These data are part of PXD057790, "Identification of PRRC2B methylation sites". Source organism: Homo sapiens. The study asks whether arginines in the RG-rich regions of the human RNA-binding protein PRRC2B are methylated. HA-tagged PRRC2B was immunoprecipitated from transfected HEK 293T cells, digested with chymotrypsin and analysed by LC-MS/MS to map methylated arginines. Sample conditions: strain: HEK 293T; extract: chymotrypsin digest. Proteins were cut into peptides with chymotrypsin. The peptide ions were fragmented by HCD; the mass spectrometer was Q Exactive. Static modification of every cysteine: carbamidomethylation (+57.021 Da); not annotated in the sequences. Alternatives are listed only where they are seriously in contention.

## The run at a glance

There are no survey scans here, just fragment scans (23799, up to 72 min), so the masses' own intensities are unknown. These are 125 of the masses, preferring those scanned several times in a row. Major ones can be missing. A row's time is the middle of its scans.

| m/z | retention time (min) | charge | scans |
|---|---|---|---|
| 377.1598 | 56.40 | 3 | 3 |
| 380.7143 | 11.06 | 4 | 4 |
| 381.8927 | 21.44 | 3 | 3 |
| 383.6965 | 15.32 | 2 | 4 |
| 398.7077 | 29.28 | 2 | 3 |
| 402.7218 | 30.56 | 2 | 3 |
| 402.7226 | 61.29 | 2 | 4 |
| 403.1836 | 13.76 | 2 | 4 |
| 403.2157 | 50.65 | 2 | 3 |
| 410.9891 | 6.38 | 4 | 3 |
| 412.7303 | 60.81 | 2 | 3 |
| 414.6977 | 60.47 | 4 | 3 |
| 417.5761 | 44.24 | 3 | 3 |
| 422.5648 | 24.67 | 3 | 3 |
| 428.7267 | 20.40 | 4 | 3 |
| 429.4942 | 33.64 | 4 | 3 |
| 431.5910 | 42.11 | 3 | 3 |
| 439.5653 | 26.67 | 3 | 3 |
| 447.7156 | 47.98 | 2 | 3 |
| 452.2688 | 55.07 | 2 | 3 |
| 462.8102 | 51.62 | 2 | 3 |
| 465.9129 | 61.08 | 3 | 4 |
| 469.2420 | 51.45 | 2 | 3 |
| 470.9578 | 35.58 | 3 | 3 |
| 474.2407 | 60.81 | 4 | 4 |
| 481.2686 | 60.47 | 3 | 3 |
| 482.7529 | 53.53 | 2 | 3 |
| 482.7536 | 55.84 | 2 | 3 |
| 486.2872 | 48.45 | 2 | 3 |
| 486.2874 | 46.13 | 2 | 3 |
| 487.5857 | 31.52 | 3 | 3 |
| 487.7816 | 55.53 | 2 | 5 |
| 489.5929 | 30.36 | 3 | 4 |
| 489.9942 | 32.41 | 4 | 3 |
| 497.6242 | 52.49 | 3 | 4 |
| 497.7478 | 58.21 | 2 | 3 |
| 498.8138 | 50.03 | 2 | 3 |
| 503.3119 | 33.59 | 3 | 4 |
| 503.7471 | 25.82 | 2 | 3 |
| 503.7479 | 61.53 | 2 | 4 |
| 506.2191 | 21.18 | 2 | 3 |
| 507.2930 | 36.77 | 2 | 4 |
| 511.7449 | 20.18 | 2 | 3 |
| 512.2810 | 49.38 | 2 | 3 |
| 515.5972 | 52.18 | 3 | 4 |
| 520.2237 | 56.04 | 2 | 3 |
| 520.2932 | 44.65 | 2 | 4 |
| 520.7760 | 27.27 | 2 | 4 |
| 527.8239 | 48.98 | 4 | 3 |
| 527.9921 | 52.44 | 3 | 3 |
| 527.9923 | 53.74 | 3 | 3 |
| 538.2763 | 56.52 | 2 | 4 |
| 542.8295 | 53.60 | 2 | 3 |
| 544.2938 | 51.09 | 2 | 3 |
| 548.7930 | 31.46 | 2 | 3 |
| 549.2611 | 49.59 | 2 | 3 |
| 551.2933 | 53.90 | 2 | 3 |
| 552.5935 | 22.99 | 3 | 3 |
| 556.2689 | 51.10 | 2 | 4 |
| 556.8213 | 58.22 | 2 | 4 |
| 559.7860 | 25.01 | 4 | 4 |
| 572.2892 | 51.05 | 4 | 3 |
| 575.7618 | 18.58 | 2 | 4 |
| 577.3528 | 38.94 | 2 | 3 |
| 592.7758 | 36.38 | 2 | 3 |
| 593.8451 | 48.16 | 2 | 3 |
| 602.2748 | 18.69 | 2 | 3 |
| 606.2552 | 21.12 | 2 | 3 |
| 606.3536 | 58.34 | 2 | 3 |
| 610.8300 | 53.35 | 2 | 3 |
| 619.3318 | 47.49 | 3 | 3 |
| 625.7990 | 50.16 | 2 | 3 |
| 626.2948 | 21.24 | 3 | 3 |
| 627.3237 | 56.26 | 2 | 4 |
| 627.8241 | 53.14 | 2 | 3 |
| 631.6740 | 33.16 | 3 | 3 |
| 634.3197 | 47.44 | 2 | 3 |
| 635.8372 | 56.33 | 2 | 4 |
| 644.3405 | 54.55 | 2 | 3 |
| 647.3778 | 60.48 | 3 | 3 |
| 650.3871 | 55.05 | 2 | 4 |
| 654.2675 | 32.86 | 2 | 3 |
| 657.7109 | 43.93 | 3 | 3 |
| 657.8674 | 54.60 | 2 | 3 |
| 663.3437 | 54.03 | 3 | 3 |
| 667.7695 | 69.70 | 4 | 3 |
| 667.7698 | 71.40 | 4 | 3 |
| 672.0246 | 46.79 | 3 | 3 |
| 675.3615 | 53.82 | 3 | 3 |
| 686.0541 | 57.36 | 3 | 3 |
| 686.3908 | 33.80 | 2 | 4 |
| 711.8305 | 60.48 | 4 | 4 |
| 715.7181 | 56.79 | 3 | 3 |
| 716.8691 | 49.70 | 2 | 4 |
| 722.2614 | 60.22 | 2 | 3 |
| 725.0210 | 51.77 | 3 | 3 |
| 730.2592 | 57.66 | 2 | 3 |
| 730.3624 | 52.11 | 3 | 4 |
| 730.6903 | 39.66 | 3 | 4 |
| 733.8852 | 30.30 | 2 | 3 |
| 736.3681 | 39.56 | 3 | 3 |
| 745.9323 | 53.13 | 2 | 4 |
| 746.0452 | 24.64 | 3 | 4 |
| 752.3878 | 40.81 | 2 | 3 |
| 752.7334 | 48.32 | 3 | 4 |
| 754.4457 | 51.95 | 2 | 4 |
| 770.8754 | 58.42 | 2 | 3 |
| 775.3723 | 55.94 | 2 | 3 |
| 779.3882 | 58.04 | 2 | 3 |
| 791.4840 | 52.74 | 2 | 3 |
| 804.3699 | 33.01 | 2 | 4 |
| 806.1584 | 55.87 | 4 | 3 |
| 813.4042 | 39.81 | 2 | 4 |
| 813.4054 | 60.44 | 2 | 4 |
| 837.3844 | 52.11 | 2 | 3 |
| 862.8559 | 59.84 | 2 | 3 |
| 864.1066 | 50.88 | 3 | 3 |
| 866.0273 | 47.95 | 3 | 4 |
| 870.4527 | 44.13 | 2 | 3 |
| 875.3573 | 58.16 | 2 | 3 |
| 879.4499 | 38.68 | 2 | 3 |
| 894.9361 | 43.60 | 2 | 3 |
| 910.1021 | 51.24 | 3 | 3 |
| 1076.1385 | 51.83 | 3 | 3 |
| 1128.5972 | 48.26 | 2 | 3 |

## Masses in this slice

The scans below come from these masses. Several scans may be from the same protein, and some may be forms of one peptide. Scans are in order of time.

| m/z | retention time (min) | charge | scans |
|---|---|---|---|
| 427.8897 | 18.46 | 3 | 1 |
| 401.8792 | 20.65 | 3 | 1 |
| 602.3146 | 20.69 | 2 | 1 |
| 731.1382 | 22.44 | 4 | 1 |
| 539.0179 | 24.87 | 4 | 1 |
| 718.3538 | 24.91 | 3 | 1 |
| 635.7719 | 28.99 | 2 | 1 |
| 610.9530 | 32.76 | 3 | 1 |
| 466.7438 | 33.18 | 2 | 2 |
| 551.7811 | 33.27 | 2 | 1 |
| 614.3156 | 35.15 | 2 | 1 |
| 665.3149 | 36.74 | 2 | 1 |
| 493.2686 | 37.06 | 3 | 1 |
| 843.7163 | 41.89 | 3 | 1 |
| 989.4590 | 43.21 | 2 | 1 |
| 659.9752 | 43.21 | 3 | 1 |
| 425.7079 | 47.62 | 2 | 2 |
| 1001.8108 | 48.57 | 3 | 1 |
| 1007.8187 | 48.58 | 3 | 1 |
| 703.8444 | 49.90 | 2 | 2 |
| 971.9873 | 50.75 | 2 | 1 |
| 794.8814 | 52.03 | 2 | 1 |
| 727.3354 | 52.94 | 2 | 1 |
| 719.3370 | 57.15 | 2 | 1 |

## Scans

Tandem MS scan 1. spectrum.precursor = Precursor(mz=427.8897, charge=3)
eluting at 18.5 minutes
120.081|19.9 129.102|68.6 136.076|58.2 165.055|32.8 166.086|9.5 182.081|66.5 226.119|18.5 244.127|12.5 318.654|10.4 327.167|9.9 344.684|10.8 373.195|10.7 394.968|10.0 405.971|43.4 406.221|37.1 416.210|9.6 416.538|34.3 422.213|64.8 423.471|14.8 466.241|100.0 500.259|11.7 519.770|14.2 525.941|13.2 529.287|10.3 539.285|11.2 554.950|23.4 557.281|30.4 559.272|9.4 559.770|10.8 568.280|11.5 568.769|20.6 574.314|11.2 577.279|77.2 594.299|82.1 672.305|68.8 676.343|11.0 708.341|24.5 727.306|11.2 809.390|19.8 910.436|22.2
Annotated peaks: 120.081 immonium F; 166.086 y1; 226.119 b2-H2O; 244.127 b2; 344.684 b6^2; 422.213 prec-NH3^3; 466.241 y4; 519.770 y9^2; 568.280 y10-H2O^2; 568.769 y10-NH3^2; 574.314 b5; 577.279 y10^2; 594.299 y5; 708.341 y6; 809.390 y7; 910.436 y8
ID: KDKTTNQSRGF
How sure: 0.99
Runners-up: -
Source protein: DAZ-associated protein 1 (DAZAP1, Q96EP5)

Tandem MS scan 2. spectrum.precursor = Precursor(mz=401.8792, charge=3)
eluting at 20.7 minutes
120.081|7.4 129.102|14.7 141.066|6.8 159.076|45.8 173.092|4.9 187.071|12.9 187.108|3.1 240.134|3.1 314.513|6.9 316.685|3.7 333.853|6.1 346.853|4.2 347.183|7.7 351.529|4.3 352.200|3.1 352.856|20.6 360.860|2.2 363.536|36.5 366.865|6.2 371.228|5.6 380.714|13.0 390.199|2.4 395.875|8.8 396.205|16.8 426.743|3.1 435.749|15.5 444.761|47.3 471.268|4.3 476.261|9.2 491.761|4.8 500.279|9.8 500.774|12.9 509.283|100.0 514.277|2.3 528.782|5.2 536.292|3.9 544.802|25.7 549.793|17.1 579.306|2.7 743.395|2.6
Annotated peaks: 120.081 immonium F; 159.076 a2; 187.071 b2; 316.685 y5^2; 363.536 y9^3; 380.714 y6^2; 395.875 prec-H2O^3; 396.205 prec-NH3^3; 444.761 y7^2; 476.261 y4; 500.279 y8-H2O^2; 500.774 y8-NH3^2; 509.283 y8^2; 536.292 y9-NH3^2; 544.802 y9^2; 743.395 y6-NH3
ID: DAEKQRPRGF
How sure: 0.99
Runners-up: -
Source protein: DAZ-associated protein 1 (DAZAP1, Q96EP5)

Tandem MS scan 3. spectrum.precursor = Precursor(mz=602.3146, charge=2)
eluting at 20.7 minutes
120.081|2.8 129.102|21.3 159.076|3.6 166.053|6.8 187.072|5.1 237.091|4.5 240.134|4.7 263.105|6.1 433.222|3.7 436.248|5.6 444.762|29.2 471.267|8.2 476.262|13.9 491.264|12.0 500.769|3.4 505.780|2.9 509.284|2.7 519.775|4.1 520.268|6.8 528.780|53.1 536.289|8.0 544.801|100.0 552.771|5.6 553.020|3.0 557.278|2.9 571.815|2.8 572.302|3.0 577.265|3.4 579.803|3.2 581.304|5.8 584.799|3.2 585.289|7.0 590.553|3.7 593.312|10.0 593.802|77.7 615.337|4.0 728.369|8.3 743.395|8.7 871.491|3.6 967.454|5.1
Same neutral mass as scan 2, in a different charge state and at about the same time. The peaks in common include scan 2's b2, y4, y7^2, y8^2 and y9^2.
Annotated peaks: 120.081 immonium F; 159.076 a2; 187.072 b2; 436.248 y7-NH3^2; 444.762 y7^2; 476.262 y4; 491.264 b8^2; 500.769 y8-NH3^2; 509.284 y8^2; 519.775 b9^2; 536.289 y9-NH3^2; 544.801 y9^2; 593.312 prec-H2O^2; 593.802 prec-NH3^2; 615.337 y5-NH3; 728.369 b6; 743.395 y6-NH3; 871.491 y7-NH3
ID: DAEKQRPRGF
How sure: 0.99
Runners-up: -
Source protein: DAZ-associated protein 1 (DAZAP1, Q96EP5)

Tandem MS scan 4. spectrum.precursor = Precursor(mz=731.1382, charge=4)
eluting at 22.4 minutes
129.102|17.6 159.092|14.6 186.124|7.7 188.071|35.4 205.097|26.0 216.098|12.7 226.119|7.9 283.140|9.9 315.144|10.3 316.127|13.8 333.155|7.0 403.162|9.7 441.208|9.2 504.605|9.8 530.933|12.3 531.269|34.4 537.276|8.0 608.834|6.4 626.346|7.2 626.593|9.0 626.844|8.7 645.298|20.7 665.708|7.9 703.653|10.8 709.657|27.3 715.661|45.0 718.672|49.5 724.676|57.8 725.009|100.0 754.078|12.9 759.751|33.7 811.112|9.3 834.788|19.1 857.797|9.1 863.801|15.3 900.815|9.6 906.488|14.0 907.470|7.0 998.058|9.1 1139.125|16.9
Annotated peaks: 159.092 immonium W; 186.124 b2; 205.097 y1; 216.098 int(GAS); 226.119 int(APG); 283.140 int(PGQ); 315.144 y2-H2O; 316.127 y2-NH3; 333.155 y2; 403.162 y3-NH3; 441.208 int(PGASQ); 645.298 y6; 665.708 b18^3; 759.751 b21^3; 811.112 b23^3; 834.788 b24^3; 863.801 b25^3; 906.488 b26^3; 998.058 b18^2; 1139.125 b21^2
ID: GKKVEVKRAEPRDSKSQAPGQPGASQW
How sure: 0.90
Runners-up: -
Source protein: DAZ-associated protein 1 (DAZAP1, Q96EP5)

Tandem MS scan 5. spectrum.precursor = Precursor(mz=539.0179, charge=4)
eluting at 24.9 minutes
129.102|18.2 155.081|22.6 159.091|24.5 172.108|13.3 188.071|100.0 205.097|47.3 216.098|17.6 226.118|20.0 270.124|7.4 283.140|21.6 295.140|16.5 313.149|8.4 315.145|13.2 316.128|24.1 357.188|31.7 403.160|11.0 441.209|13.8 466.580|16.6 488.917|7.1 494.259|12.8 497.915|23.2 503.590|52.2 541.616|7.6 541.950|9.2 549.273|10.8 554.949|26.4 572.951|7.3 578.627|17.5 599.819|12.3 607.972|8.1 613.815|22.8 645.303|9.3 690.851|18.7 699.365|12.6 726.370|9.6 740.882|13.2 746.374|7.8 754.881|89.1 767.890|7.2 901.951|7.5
Compared with scan 4, this peptide measures about 768.48 Da lighter. Shared peaks include that scan's y1 and y6. Moved by the same mass, divided by the ion's charge: scan 4's b18^2 to 613.815 (b11^2 here), b21^2 to 754.881 (b14^2 here), b21^3 to 503.590 (b14^3 here), b23^3 to 554.949 (b16^3 here), b24^3 to 578.627 (b17^3 here).
Annotated peaks: 155.081 int(PG); 159.091 immonium W; 205.097 y1; 216.098 int(SQ); 226.118 int(QP); 283.140 int(PGQ); 313.149 int(PGAS); 315.145 y2-H2O; 316.128 y2-NH3; 357.188 b3; 403.160 y3-NH3; 441.209 int(PGASQ); 503.590 b14^3; 554.949 b16^3; 578.627 b17^3; 613.815 b11^2; 645.303 y6; 690.851 b13^2; 746.374 b14-NH3^2; 754.881 b14^2; 901.951 b18-H2O^2
ID: RAEPRDSKSQAPGQPGASQW
How sure: 0.90
Runners-up: -
Source protein: DAZ-associated protein 1 (DAZAP1, Q96EP5)

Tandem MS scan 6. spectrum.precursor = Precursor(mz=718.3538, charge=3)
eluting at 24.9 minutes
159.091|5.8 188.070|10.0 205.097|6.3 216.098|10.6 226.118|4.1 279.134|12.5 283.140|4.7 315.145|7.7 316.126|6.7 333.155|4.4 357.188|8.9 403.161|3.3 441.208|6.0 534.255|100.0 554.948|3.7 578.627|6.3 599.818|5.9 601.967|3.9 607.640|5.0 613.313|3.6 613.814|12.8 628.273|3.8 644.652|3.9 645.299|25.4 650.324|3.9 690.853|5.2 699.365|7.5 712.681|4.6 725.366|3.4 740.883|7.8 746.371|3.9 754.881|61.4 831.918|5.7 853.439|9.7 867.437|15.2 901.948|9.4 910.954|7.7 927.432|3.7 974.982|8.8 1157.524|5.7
Same neutral mass as scan 5, in a different charge state and at about the same time. Shared peaks include that scan's b3, b11^2, b13^2, b14^2, y1 and y6.
Annotated peaks: 159.091 immonium W; 205.097 y1; 216.098 int(SQ); 226.118 int(QP); 283.140 int(PGQ); 315.145 y2-H2O; 316.126 y2-NH3; 333.155 y2; 357.188 b3; 403.161 y3-NH3; 441.208 int(PGASQ); 613.814 b11^2; 628.273 y6-NH3; 645.299 y6; 690.853 b13^2; 712.681 prec-NH3^3; 725.366 b6; 746.371 b14-NH3^2; 754.881 b14^2; 831.918 b16^2; 867.437 b17^2; 901.948 b18-H2O^2; 910.954 b18^2; 927.432 y9; 974.982 b19^2
ID: RAEPRDSKSQAPGQPGASQW
How sure: 0.90
Runners-up: -
Source protein: DAZ-associated protein 1 (DAZAP1, Q96EP5)

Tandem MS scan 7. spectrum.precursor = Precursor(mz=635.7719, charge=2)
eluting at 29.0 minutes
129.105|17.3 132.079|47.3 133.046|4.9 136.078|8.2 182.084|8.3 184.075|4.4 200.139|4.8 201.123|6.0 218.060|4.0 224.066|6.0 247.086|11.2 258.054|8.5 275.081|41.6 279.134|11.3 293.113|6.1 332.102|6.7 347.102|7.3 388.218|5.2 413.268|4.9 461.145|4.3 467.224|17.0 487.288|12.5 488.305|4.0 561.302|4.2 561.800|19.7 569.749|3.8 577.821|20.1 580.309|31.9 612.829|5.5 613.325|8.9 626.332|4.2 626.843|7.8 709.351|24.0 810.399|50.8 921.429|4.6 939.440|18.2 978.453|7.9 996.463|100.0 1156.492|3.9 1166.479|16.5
Annotated peaks: 136.078 immonium Y; 218.060 int(CG); 247.086 a2; 258.054 b2-NH3; 275.081 b2; 293.113 y2-H2O; 332.102 b3; 347.102 int(CGE); 461.145 b4; 467.224 y3; 569.749 y9-H2O^2; 580.309 y4; 709.351 y5; 810.399 y6; 921.429 y7-H2O; 939.440 y7; 978.453 y8-H2O; 996.463 y8; 1156.492 y9
ID: NCGETELREY
How sure: 0.99
Runners-up: -
Source protein: DAZ-associated protein 1 (DAZAP1, Q96EP5)

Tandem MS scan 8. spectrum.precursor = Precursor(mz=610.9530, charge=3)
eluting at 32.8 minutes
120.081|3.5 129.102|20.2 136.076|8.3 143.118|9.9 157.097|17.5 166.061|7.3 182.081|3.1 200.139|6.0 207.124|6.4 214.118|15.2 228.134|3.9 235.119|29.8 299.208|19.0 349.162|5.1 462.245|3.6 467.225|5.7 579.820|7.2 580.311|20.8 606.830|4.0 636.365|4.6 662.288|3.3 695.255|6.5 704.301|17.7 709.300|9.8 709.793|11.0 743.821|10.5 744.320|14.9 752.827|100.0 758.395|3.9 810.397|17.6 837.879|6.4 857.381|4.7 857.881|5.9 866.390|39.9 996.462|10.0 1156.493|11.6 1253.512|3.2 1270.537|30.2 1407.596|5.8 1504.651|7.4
Against scan 7, the neutral mass is about 560.31 Da heavier. The peaks in common include that scan's y3, y4, y6, y8 and y9.
Annotated peaks: 129.102 a2; 136.076 immonium Y; 157.097 b2; 182.081 y1; 207.124 int(PH-CO); 214.118 b3; 228.134 int(GGI); 235.119 int(PH); 349.162 int(PHN); 462.245 int(IPHN); 467.225 y3; 580.311 y4; 695.255 int(PHNCGE); 704.301 y11^2; 743.821 y12-H2O^2; 744.320 y12-NH3^2; 752.827 y12^2; 810.397 y6; 837.879 y14^2; 857.381 y15-H2O^2; 857.881 y15-NH3^2; 866.390 y15^2; 996.462 y8; 1156.493 y9; 1253.512 y10-NH3; 1270.537 y10; 1407.596 y11; 1504.651 y12
ID: VGGIPHNCGETELREY
How sure: 0.99
Runners-up: -
Source protein: DAZ-associated protein 1 (DAZAP1, Q96EP5)

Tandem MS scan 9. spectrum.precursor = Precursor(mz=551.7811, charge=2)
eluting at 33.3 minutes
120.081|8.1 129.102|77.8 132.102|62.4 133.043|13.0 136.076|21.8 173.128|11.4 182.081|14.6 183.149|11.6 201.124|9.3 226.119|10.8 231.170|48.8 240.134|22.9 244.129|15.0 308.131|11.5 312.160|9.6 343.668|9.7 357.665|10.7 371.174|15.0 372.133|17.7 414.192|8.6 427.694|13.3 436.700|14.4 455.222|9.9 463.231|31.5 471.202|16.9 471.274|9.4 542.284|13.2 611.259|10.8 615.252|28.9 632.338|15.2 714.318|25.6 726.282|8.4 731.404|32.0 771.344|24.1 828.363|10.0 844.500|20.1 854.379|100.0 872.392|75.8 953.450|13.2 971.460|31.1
Annotated peaks: 132.102 y1; 133.043 immonium C(cam); 173.128 int(TV-CO); 201.124 int(TV); 226.119 b2-H2O; 231.170 y2; 244.129 b2; 308.131 b5^2; 357.665 b6^2; 372.133 int(PNC); 427.694 b8-H2O^2; 436.700 b8^2; 455.222 b4; 471.202 int(PNCV); 615.252 b5; 714.318 b6; 771.344 b7; 854.379 b8-H2O; 872.392 b8; 953.450 b9-H2O; 971.460 b9
ID: KDPNCVGTVL
How sure: 0.99
Runners-up: -
Source protein: DAZ-associated protein 1 (DAZAP1, Q96EP5)

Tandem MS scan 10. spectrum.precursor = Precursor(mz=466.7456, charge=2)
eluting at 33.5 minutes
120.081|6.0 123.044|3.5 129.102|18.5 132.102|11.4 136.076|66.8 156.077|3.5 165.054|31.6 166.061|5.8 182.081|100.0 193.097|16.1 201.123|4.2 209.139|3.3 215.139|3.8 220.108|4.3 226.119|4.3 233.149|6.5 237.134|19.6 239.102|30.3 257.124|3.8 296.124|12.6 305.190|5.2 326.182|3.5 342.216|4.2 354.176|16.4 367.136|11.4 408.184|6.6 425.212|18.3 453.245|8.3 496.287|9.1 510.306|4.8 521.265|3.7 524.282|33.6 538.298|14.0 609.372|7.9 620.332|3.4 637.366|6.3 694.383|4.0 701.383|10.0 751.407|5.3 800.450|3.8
Annotated peaks: 136.076 immonium Y; 182.081 y1; 226.119 int(PAG); 239.102 y2; 257.124 int(AGQ); 296.124 y3; 354.176 int(PAGQ); 425.212 int(PAGQA); 453.245 b5; 496.287 a6; 524.282 b6; 538.298 int(PAGQAI); 609.372 a7; 637.366 b7; 694.383 b8; 751.407 b9
ID: VPAGQAIGGY
How sure: 0.99
Runners-up: -
Source protein: DAZ-associated protein 1 (DAZAP1, Q96EP5)

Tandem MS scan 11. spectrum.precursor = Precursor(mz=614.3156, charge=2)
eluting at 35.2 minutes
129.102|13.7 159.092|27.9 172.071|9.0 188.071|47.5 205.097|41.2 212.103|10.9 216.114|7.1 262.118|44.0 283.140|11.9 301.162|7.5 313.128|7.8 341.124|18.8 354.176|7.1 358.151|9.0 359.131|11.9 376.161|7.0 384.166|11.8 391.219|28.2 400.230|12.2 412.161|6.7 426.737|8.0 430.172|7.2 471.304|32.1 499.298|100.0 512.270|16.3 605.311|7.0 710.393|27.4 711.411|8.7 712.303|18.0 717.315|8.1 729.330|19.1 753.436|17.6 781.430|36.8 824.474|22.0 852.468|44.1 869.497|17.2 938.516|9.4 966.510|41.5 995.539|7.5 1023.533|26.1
Annotated peaks: 159.092 immonium W; 172.071 int(NG); 205.097 y1; 212.103 int(PN); 262.118 y2; 283.140 int(PNA); 301.162 b3; 354.176 int(PNAA); 358.151 y3-H2O; 359.131 y3-NH3; 376.161 y3; 391.219 b8^2; 400.230 b4; 426.737 b9^2; 430.172 y4-NH3; 471.304 a5; 499.298 b5; 512.270 b11^2; 605.311 prec-H2O^2; 710.393 b7; 712.303 y7-NH3; 729.330 y7; 753.436 a8; 781.430 b8; 824.474 a9; 852.468 b9; 938.516 a10; 966.510 b10; 995.539 a11; 1023.533 b11
ID: GSRVVPNAANGW
How sure: 0.99
Runners-up: -
Source protein: DAZ-associated protein 1 (DAZAP1, Q96EP5)

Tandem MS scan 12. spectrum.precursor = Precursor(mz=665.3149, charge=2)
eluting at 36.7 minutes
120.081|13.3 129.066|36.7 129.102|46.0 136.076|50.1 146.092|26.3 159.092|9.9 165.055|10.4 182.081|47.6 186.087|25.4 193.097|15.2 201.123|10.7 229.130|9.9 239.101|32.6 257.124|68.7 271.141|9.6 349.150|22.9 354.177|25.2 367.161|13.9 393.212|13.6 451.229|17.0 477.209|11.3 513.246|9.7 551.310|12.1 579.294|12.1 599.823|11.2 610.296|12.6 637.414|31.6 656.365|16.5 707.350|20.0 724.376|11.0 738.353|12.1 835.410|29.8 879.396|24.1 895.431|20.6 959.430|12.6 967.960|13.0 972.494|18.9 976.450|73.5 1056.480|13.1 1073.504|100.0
Annotated peaks: 129.066 b2; 136.076 immonium Y; 159.092 immonium W; 182.081 y1; 186.087 int(GQ); 229.130 a3; 239.101 y2; 257.124 b3; 349.150 y3-H2O; 354.177 b4; 367.161 y3; 393.212 int(PPPT); 451.229 b5; 477.209 y4-H2O; 513.246 int(PTWQ); 579.294 int(PPPTW); 610.296 int(PPTWQ); 707.350 int(PPPTWQ); 738.353 int(PPTWQQ); 835.410 b8; 879.396 y7; 959.430 y8-NH3; 976.450 y8; 1056.480 y9-NH3; 1073.504 y9
ID: AGQPPPTWQQGY
How sure: 0.99
Runners-up: -
Source protein: DAZ-associated protein 1 (DAZAP1, Q96EP5)

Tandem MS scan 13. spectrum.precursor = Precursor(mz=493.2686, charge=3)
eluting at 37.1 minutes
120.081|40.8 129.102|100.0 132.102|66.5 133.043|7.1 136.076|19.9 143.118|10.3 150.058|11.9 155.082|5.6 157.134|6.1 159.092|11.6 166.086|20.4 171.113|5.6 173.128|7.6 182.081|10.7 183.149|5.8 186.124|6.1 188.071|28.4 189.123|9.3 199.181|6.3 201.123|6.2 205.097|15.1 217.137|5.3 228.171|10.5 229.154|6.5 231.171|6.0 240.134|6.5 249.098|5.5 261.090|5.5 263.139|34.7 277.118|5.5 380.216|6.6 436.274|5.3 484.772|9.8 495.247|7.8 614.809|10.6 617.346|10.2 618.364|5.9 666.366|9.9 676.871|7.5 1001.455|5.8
Annotated peaks: 120.081 immonium F; 132.102 y1; 133.043 immonium C(cam); 228.171 b2; 231.171 y2; 495.247 b8^2; 614.809 b11-H2O^2; 618.364 b5
ID: VKFKDPNCVGTVL picked at isotope +1
How sure: 0.90
Runners-up: -
Source protein: DAZ-associated protein 1 (DAZAP1, Q96EP5)

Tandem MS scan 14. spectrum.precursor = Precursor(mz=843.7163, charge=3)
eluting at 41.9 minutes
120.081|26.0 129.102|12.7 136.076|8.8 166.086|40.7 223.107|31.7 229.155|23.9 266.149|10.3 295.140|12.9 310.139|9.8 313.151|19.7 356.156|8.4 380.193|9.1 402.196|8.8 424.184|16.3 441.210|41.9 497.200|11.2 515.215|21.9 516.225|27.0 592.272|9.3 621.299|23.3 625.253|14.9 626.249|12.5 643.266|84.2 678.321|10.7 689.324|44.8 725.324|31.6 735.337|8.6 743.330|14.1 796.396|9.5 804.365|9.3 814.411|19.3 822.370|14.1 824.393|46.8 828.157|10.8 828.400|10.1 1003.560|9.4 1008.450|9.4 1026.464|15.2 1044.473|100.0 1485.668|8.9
Annotated peaks: 120.081 immonium F; 136.076 immonium Y; 166.086 y1; 223.107 y2; 266.149 int(PPA); 295.140 int(PSQ-H2O); 310.139 y3; 313.151 int(PSQ); 356.156 int(PGSGG); 380.193 int(PPAGG); 424.184 y5; 441.210 int(PSQQ); 497.200 b5-H2O; 592.272 y7; 625.253 b6-H2O; 643.266 b6; 689.324 y8; 1026.464 y13-H2O; 1044.473 y13
ID: SDPSQQPPSYGGPSVPGSGGPPAGGSGF picked at isotope +1
How sure: 0.90
Runners-up: -
Source protein: DAZ-associated protein 1 (DAZAP1, Q96EP5)

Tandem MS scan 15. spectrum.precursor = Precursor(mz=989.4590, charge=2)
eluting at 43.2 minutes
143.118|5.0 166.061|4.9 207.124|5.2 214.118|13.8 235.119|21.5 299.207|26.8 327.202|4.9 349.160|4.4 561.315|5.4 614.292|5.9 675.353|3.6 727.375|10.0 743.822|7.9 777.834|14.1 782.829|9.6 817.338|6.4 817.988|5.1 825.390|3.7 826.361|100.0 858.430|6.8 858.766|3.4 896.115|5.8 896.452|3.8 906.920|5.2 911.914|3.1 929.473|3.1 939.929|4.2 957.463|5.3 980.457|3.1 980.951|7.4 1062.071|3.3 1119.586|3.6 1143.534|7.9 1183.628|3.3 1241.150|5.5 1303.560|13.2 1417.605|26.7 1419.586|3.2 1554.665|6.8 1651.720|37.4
Relative to scan 8, the neutral mass is about 147.07 Da heavier. Shared peaks include that scan's b3. Moved by the same mass: that scan's y3 to 614.292 (y4 here), y4 to 727.375 (y5 here), y6 to 957.463 (y7 here), y8 to 1143.534 (y9 here), y9 to 1303.560 (y10 here).
Annotated peaks: 207.124 int(PH-CO); 214.118 b3; 235.119 int(PH); 299.207 a4; 327.202 b4; 349.160 int(PHN); 561.315 b6; 614.292 y4; 675.353 b7; 727.375 y5; 777.834 y12^2; 825.390 b15^2; 826.361 y13^2; 906.920 b16^2; 939.929 y16^2; 957.463 y7; 980.457 prec-H2O^2; 980.951 prec-NH3^2; 1143.534 y9; 1303.560 y10; 1417.605 y11; 1554.665 y12; 1651.720 y13
ID: VGGIPHNCGETELREYF
How sure: 0.99
Runners-up: -
Source protein: DAZ-associated protein 1 (DAZAP1, Q96EP5)

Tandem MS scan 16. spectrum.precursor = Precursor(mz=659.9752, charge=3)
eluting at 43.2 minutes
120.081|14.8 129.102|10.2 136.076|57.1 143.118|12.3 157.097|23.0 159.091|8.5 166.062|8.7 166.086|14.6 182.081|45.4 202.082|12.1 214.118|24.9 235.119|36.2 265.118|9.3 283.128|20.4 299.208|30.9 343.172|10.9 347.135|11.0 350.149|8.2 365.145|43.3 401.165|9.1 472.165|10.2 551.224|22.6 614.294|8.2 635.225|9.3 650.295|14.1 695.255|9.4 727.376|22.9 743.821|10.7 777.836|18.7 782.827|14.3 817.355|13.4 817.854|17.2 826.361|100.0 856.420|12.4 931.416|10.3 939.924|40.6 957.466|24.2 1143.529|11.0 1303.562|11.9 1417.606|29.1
The same neutral mass as scan 15, at another charge and at about the same time. The peaks in common include scan 15's y5, y7, y9, y10, y11, y12^2, y13^2 and y16^2.
Annotated peaks: 120.081 immonium F; 129.102 a2; 136.076 immonium Y; 157.097 b2; 166.086 y1; 214.118 b3; 235.119 int(PH); 614.294 y4; 695.255 int(PHNCGE); 727.376 y5; 777.836 y12^2; 817.355 y13-H2O^2; 817.854 y13-NH3^2; 826.361 y13^2; 856.420 y6; 931.416 y16-NH3^2; 939.924 y16^2; 957.466 y7; 1143.529 y9; 1303.562 y10; 1417.606 y11
ID: VGGIPHNCGETELREYF
How sure: 0.99
Runners-up: -
Source protein: DAZ-associated protein 1 (DAZAP1, Q96EP5)

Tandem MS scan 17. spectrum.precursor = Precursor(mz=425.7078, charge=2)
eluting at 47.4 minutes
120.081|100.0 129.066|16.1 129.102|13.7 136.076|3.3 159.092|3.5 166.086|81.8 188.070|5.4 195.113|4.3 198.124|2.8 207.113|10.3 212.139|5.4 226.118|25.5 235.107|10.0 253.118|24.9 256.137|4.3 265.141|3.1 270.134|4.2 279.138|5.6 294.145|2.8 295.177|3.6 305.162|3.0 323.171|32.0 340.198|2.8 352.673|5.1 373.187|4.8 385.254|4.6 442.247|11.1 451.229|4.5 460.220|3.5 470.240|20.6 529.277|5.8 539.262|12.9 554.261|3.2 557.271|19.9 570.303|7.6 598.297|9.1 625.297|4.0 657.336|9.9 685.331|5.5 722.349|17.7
Annotated peaks: 120.081 immonium F; 129.066 b2; 166.086 y1; 195.113 int(PP); 198.124 a3; 226.118 b3; 235.107 y2-H2O; 253.118 y2; 295.177 a4; 305.162 b4-H2O; 323.171 b4; 373.187 int(PQF); 451.229 b5; 460.220 int(PQFS); 470.240 int(PPQF); 557.271 int(PPQFS); 570.303 a6; 598.297 b6; 625.297 y5; 657.336 a7; 685.331 b7; 722.349 y6
ID: GAPPQFSF
How sure: 0.99
Runners-up: -
Source protein: DAZ-associated protein 1 (DAZAP1, Q96EP5)

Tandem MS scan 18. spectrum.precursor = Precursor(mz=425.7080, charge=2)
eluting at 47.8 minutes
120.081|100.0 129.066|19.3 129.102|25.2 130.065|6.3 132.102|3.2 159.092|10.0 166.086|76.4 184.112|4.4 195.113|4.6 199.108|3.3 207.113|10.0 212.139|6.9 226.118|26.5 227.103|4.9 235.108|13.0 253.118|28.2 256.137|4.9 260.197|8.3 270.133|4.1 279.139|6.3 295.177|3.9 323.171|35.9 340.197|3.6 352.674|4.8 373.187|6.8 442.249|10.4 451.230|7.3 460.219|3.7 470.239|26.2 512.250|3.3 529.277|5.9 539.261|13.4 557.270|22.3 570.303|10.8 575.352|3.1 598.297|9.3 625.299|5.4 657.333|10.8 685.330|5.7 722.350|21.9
Same precursor as scan 17 and at about the same time. Shared peaks include scan 17's b4, b5, b6, b7, y1, y2, y5 and y6.
Annotated peaks: 120.081 immonium F; 129.066 b2; 166.086 y1; 195.113 int(PP); 226.118 b3; 235.108 y2-H2O; 253.118 y2; 295.177 a4; 323.171 b4; 373.187 int(PQF); 451.230 b5; 460.219 int(PQFS); 470.239 int(PPQF); 557.270 int(PPQFS); 570.303 a6; 598.297 b6; 625.299 y5; 657.333 a7; 685.330 b7; 722.350 y6
ID: GAPPQFSF
How sure: 0.99
Runners-up: -
Source protein: DAZ-associated protein 1 (DAZAP1, Q96EP5)

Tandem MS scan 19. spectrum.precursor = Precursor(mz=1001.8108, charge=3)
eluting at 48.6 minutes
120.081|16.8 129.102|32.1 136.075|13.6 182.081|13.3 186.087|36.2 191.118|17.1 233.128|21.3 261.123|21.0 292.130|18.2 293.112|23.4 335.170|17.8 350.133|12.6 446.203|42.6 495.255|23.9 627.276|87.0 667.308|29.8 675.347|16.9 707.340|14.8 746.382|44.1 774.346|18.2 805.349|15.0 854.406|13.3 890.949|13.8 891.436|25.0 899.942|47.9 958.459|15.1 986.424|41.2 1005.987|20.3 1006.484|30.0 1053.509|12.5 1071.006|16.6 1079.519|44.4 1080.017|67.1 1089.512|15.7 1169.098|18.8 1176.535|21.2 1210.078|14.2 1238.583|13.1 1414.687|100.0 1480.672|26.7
Annotated peaks: 120.081 immonium F; 136.075 immonium Y; 182.081 y1; 191.118 a2; 292.130 y2-H2O; 293.112 y2-NH3; 350.133 y3-NH3; 446.203 int(PYGQ); 495.255 int(PPTAQ); 627.276 y5; 774.346 y6; 986.424 y8; 1480.672 y13
ID: AFPPPPSQAAPDMSKPPTAQPDFPYGQY picked at isotope +1
How sure: 0.60
Runners-up: -
Source protein: DAZ-associated protein 1 (DAZAP1, Q96EP5), if the peptide is right

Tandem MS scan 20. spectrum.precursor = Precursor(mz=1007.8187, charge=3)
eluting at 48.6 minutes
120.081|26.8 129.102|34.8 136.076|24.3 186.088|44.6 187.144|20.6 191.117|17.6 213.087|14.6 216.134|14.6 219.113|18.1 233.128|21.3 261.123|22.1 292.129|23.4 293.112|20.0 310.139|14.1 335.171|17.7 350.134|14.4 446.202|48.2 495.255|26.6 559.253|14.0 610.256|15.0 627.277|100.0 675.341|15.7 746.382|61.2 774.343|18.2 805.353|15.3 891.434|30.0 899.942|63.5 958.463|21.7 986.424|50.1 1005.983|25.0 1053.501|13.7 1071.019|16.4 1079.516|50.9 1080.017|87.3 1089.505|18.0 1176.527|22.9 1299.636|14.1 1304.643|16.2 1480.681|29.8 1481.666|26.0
Annotated peaks: 120.081 immonium F; 136.076 immonium Y; 191.117 a2; 219.113 b2; 292.129 y2-H2O; 293.112 y2-NH3; 310.139 y2; 350.134 y3-NH3; 446.202 int(PYGQ); 495.255 int(PPTAQ); 610.256 y5-NH3; 627.277 y5; 774.343 y6; 986.424 y8; 1480.681 y13
ID: AFPPPPSQAAPDM(+15.99)SKPPTAQPDFPYGQY picked at isotope +3
How sure: 0.55
Runners-up: -
Source protein: DAZ-associated protein 1 (DAZAP1, Q96EP5), if the peptide is right

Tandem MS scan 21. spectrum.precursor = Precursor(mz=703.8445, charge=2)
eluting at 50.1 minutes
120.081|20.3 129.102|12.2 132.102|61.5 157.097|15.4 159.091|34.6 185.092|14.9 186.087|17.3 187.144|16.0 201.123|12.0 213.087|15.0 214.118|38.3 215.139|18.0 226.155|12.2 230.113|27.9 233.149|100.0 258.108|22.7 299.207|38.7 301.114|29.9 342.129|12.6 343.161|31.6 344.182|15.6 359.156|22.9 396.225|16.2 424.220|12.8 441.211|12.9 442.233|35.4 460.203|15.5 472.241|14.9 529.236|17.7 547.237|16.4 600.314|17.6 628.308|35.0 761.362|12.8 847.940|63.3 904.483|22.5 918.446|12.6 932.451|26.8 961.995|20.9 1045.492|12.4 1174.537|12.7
Annotated peaks: 129.102 a2; 132.102 y1; 157.097 b2; 159.091 immonium W; 214.118 b3; 215.139 y2-H2O; 230.113 int(TQ); 233.149 y2; 258.108 int(QE); 343.161 int(GGLD); 344.182 y3-H2O; 359.156 int(TQE); 424.220 b5-H2O; 442.233 b5; 460.203 int(TTQE); 472.241 y4-H2O; 600.314 a6; 628.308 b6; 761.362 y7-H2O; 1045.492 b10; 1174.537 b11
ID: VGGLDWSTTQETL
How sure: 0.99
Runners-up: -
Source protein: DAZ-associated protein 1 (DAZAP1, Q96EP5)

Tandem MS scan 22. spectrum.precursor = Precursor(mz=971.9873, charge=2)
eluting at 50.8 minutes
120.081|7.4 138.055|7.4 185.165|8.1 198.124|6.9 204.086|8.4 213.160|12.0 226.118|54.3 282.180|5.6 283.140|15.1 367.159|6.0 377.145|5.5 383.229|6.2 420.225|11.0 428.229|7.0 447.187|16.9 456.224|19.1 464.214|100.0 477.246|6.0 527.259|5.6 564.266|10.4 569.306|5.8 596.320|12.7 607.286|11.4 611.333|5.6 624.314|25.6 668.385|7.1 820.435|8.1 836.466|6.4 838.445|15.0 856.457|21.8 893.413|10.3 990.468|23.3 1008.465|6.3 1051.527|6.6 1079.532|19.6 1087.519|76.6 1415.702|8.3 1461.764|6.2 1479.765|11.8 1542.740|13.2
Annotated peaks: 120.081 immonium F; 185.165 a2; 198.124 int(PQ-CO); 213.160 b2; 226.118 int(PQ); 282.180 b3-H2O; 283.140 int(PQG); 367.159 y3; 383.229 b4-H2O; 420.225 int(PPPQ); 447.187 y4-NH3; 456.224 int(PPGGF); 464.214 y4; 477.246 int(PPPQG); 527.259 int(PPQGF); 624.314 int(PPPQGF); 838.445 b9-H2O; 856.457 b9; 893.413 y8; 990.468 y9; 1087.519 y10; 1461.764 b15-H2O; 1479.765 b15; 1542.740 y15
ID: IVSTPPGGFPPPQGFPQGY
How sure: 0.90
Runners-up: -
Source protein: DAZ-associated protein 1 (DAZAP1, Q96EP5)

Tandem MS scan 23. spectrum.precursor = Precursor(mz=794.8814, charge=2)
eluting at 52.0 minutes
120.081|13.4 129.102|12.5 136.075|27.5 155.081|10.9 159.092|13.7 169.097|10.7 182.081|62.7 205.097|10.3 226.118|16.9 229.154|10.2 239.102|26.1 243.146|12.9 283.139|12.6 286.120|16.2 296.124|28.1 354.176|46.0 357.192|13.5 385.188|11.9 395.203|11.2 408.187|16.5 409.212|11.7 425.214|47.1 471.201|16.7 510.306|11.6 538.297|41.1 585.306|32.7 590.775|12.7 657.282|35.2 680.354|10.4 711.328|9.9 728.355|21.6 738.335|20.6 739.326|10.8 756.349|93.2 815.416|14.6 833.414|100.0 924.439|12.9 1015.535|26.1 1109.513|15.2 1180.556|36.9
Relative to scan 10, this peptide measures about 656.27 Da heavier. The peaks in common include scan 10's y1, y2 and y3. Shifted by that mass: scan 10's b5 to 1109.513 (b11 here), b6 to 1180.556 (b12 here).
Annotated peaks: 136.075 immonium Y; 155.081 b2; 159.092 immonium W; 169.097 int(PA); 182.081 y1; 226.118 int(PQ); 239.102 y2; 283.139 b3; 296.124 y3; 354.176 int(PAGQ); 409.212 y4; 425.214 int(PAGQA); 471.201 b5; 538.297 int(PAGQAI); 657.282 b6; 728.355 a7; 738.335 b7-H2O; 739.326 b7-NH3; 756.349 b7; 833.414 y9; 924.439 b9; 1109.513 b11; 1180.556 b12
ID: GPQGMWVPAGQAIGGY
How sure: 0.99
Runners-up: -
Source protein: DAZ-associated protein 1 (DAZAP1, Q96EP5)

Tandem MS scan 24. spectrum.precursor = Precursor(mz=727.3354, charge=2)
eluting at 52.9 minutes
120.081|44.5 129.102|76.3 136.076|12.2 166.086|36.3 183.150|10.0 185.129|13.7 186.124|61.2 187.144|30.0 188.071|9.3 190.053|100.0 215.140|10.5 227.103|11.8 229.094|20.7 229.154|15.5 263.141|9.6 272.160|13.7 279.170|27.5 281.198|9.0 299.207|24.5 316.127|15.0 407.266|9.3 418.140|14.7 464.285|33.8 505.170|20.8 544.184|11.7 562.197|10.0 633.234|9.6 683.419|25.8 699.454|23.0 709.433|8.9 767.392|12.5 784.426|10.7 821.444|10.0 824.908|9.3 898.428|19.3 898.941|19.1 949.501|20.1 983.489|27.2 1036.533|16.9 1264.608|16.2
Annotated peaks: 120.081 immonium F; 166.086 y1; 186.124 int(GK); 190.053 b1; 229.094 int(NN); 279.170 y2; 299.207 int(IGK); 316.127 int(NNS); 407.266 y3; 418.140 b3; 464.285 y4; 505.170 b4; 544.184 b5-H2O; 562.197 b5; 633.234 b6; 821.444 y7; 949.501 y9; 1036.533 y10; 1264.608 y12
ID: (+42.01)-M(+15.99)NNSGADEIGKLF
How sure: 0.99
Runners-up: -
Source protein: DAZ-associated protein 1 (DAZAP1, Q96EP5)

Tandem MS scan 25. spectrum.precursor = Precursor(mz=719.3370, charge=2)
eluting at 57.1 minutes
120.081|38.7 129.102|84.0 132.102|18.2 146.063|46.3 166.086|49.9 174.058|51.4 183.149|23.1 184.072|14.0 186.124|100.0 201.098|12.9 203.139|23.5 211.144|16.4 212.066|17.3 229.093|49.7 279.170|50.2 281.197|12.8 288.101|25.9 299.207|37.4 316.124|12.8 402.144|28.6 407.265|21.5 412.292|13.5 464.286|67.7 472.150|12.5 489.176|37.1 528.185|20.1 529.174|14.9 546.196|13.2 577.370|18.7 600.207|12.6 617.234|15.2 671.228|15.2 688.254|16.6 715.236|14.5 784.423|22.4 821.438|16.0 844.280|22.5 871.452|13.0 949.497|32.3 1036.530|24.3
Compared with scan 24, this peptide measures about 16.00 Da lighter. The peaks in common include scan 24's y1, y2, y3, y4, y7, y9 and y10. Shifted by that mass: that scan's b1 to 174.058, b3 to 402.144, b4 to 489.176, b5 to 546.196, b6 to 617.234.
Annotated peaks: 120.081 immonium F; 146.063 a1; 166.086 y1; 174.058 b1; 186.124 int(GK); 201.098 int(NN-CO); 229.093 int(NN); 279.170 y2; 288.101 b2; 299.207 int(IGK); 316.124 int(NNS); 402.144 b3; 407.265 y3; 412.292 int(IGKL); 464.286 y4; 472.150 b4-NH3; 489.176 b4; 528.185 b5-H2O; 529.174 b5-NH3; 546.196 b5; 577.370 y5; 600.207 b6-NH3; 617.234 b6; 715.236 b7-NH3; 821.438 y7; 844.280 b8-NH3; 949.497 y9; 1036.530 y10
ID: (+42.01)-MNNSGADEIGKLF
How sure: 0.99
Runners-up: -
Source protein: DAZ-associated protein 1 (DAZAP1, Q96EP5)

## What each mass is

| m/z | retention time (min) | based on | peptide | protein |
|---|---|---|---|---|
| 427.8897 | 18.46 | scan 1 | KDKTTNQSRGF | DAZAP1 |
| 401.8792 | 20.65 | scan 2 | DAEKQRPRGF | DAZAP1 |
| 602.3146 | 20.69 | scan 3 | DAEKQRPRGF | DAZAP1 |
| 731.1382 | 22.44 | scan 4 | GKKVEVKRAEPRDSKSQAPGQPGASQW | DAZAP1 |
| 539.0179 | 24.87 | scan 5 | RAEPRDSKSQAPGQPGASQW | DAZAP1 |
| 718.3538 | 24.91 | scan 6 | RAEPRDSKSQAPGQPGASQW | DAZAP1 |
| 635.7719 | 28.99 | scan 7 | NCGETELREY | DAZAP1 |
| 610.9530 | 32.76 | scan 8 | VGGIPHNCGETELREY | DAZAP1 |
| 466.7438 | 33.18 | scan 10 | VPAGQAIGGY | DAZAP1 |
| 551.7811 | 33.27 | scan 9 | KDPNCVGTVL | DAZAP1 |
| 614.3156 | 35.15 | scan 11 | GSRVVPNAANGW | DAZAP1 |
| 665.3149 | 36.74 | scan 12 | AGQPPPTWQQGY | DAZAP1 |
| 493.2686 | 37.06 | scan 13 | VKFKDPNCVGTVL picked at isotope +1 | DAZAP1 |
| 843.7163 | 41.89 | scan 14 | SDPSQQPPSYGGPSVPGSGGPPAGGSGF picked at isotope +1 | DAZAP1 |
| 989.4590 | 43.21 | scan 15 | VGGIPHNCGETELREYF | DAZAP1 |
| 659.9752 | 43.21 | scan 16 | VGGIPHNCGETELREYF | DAZAP1 |
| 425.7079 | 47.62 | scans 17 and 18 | GAPPQFSF | DAZAP1 |
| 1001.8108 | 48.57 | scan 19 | AFPPPPSQAAPDMSKPPTAQPDFPYGQY picked at isotope +1 (uncertain) | DAZAP1, if the peptide is right |
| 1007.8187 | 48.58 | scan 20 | AFPPPPSQAAPDM(+15.99)SKPPTAQPDFPYGQY picked at isotope +3 (uncertain) | DAZAP1, if the peptide is right |
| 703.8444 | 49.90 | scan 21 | VGGLDWSTTQETL | DAZAP1 |
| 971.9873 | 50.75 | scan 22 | IVSTPPGGFPPPQGFPQGY | DAZAP1 |
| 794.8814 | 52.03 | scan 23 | GPQGMWVPAGQAIGGY | DAZAP1 |
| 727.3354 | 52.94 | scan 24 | (+42.01)-M(+15.99)NNSGADEIGKLF | DAZAP1 |
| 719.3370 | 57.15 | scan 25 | (+42.01)-MNNSGADEIGKLF | DAZAP1 |

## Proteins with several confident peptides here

- Scans 1, 2, 3, 4, 5, 6, 7, 8, 9, 10, 11, 12, 13, 14, 15, 16, 17, 18, 21, 22, 23, 24 and 25: 18 peptides of DAZ-associated protein 1 (DAZAP1, Q96EP5). These scans cover residues 1-26, 43-53, 56-68, 117-133, 147-156, 180-246, 266-292 and 364-391 of its 407 residues. Scans 19 and 20 may belong here too.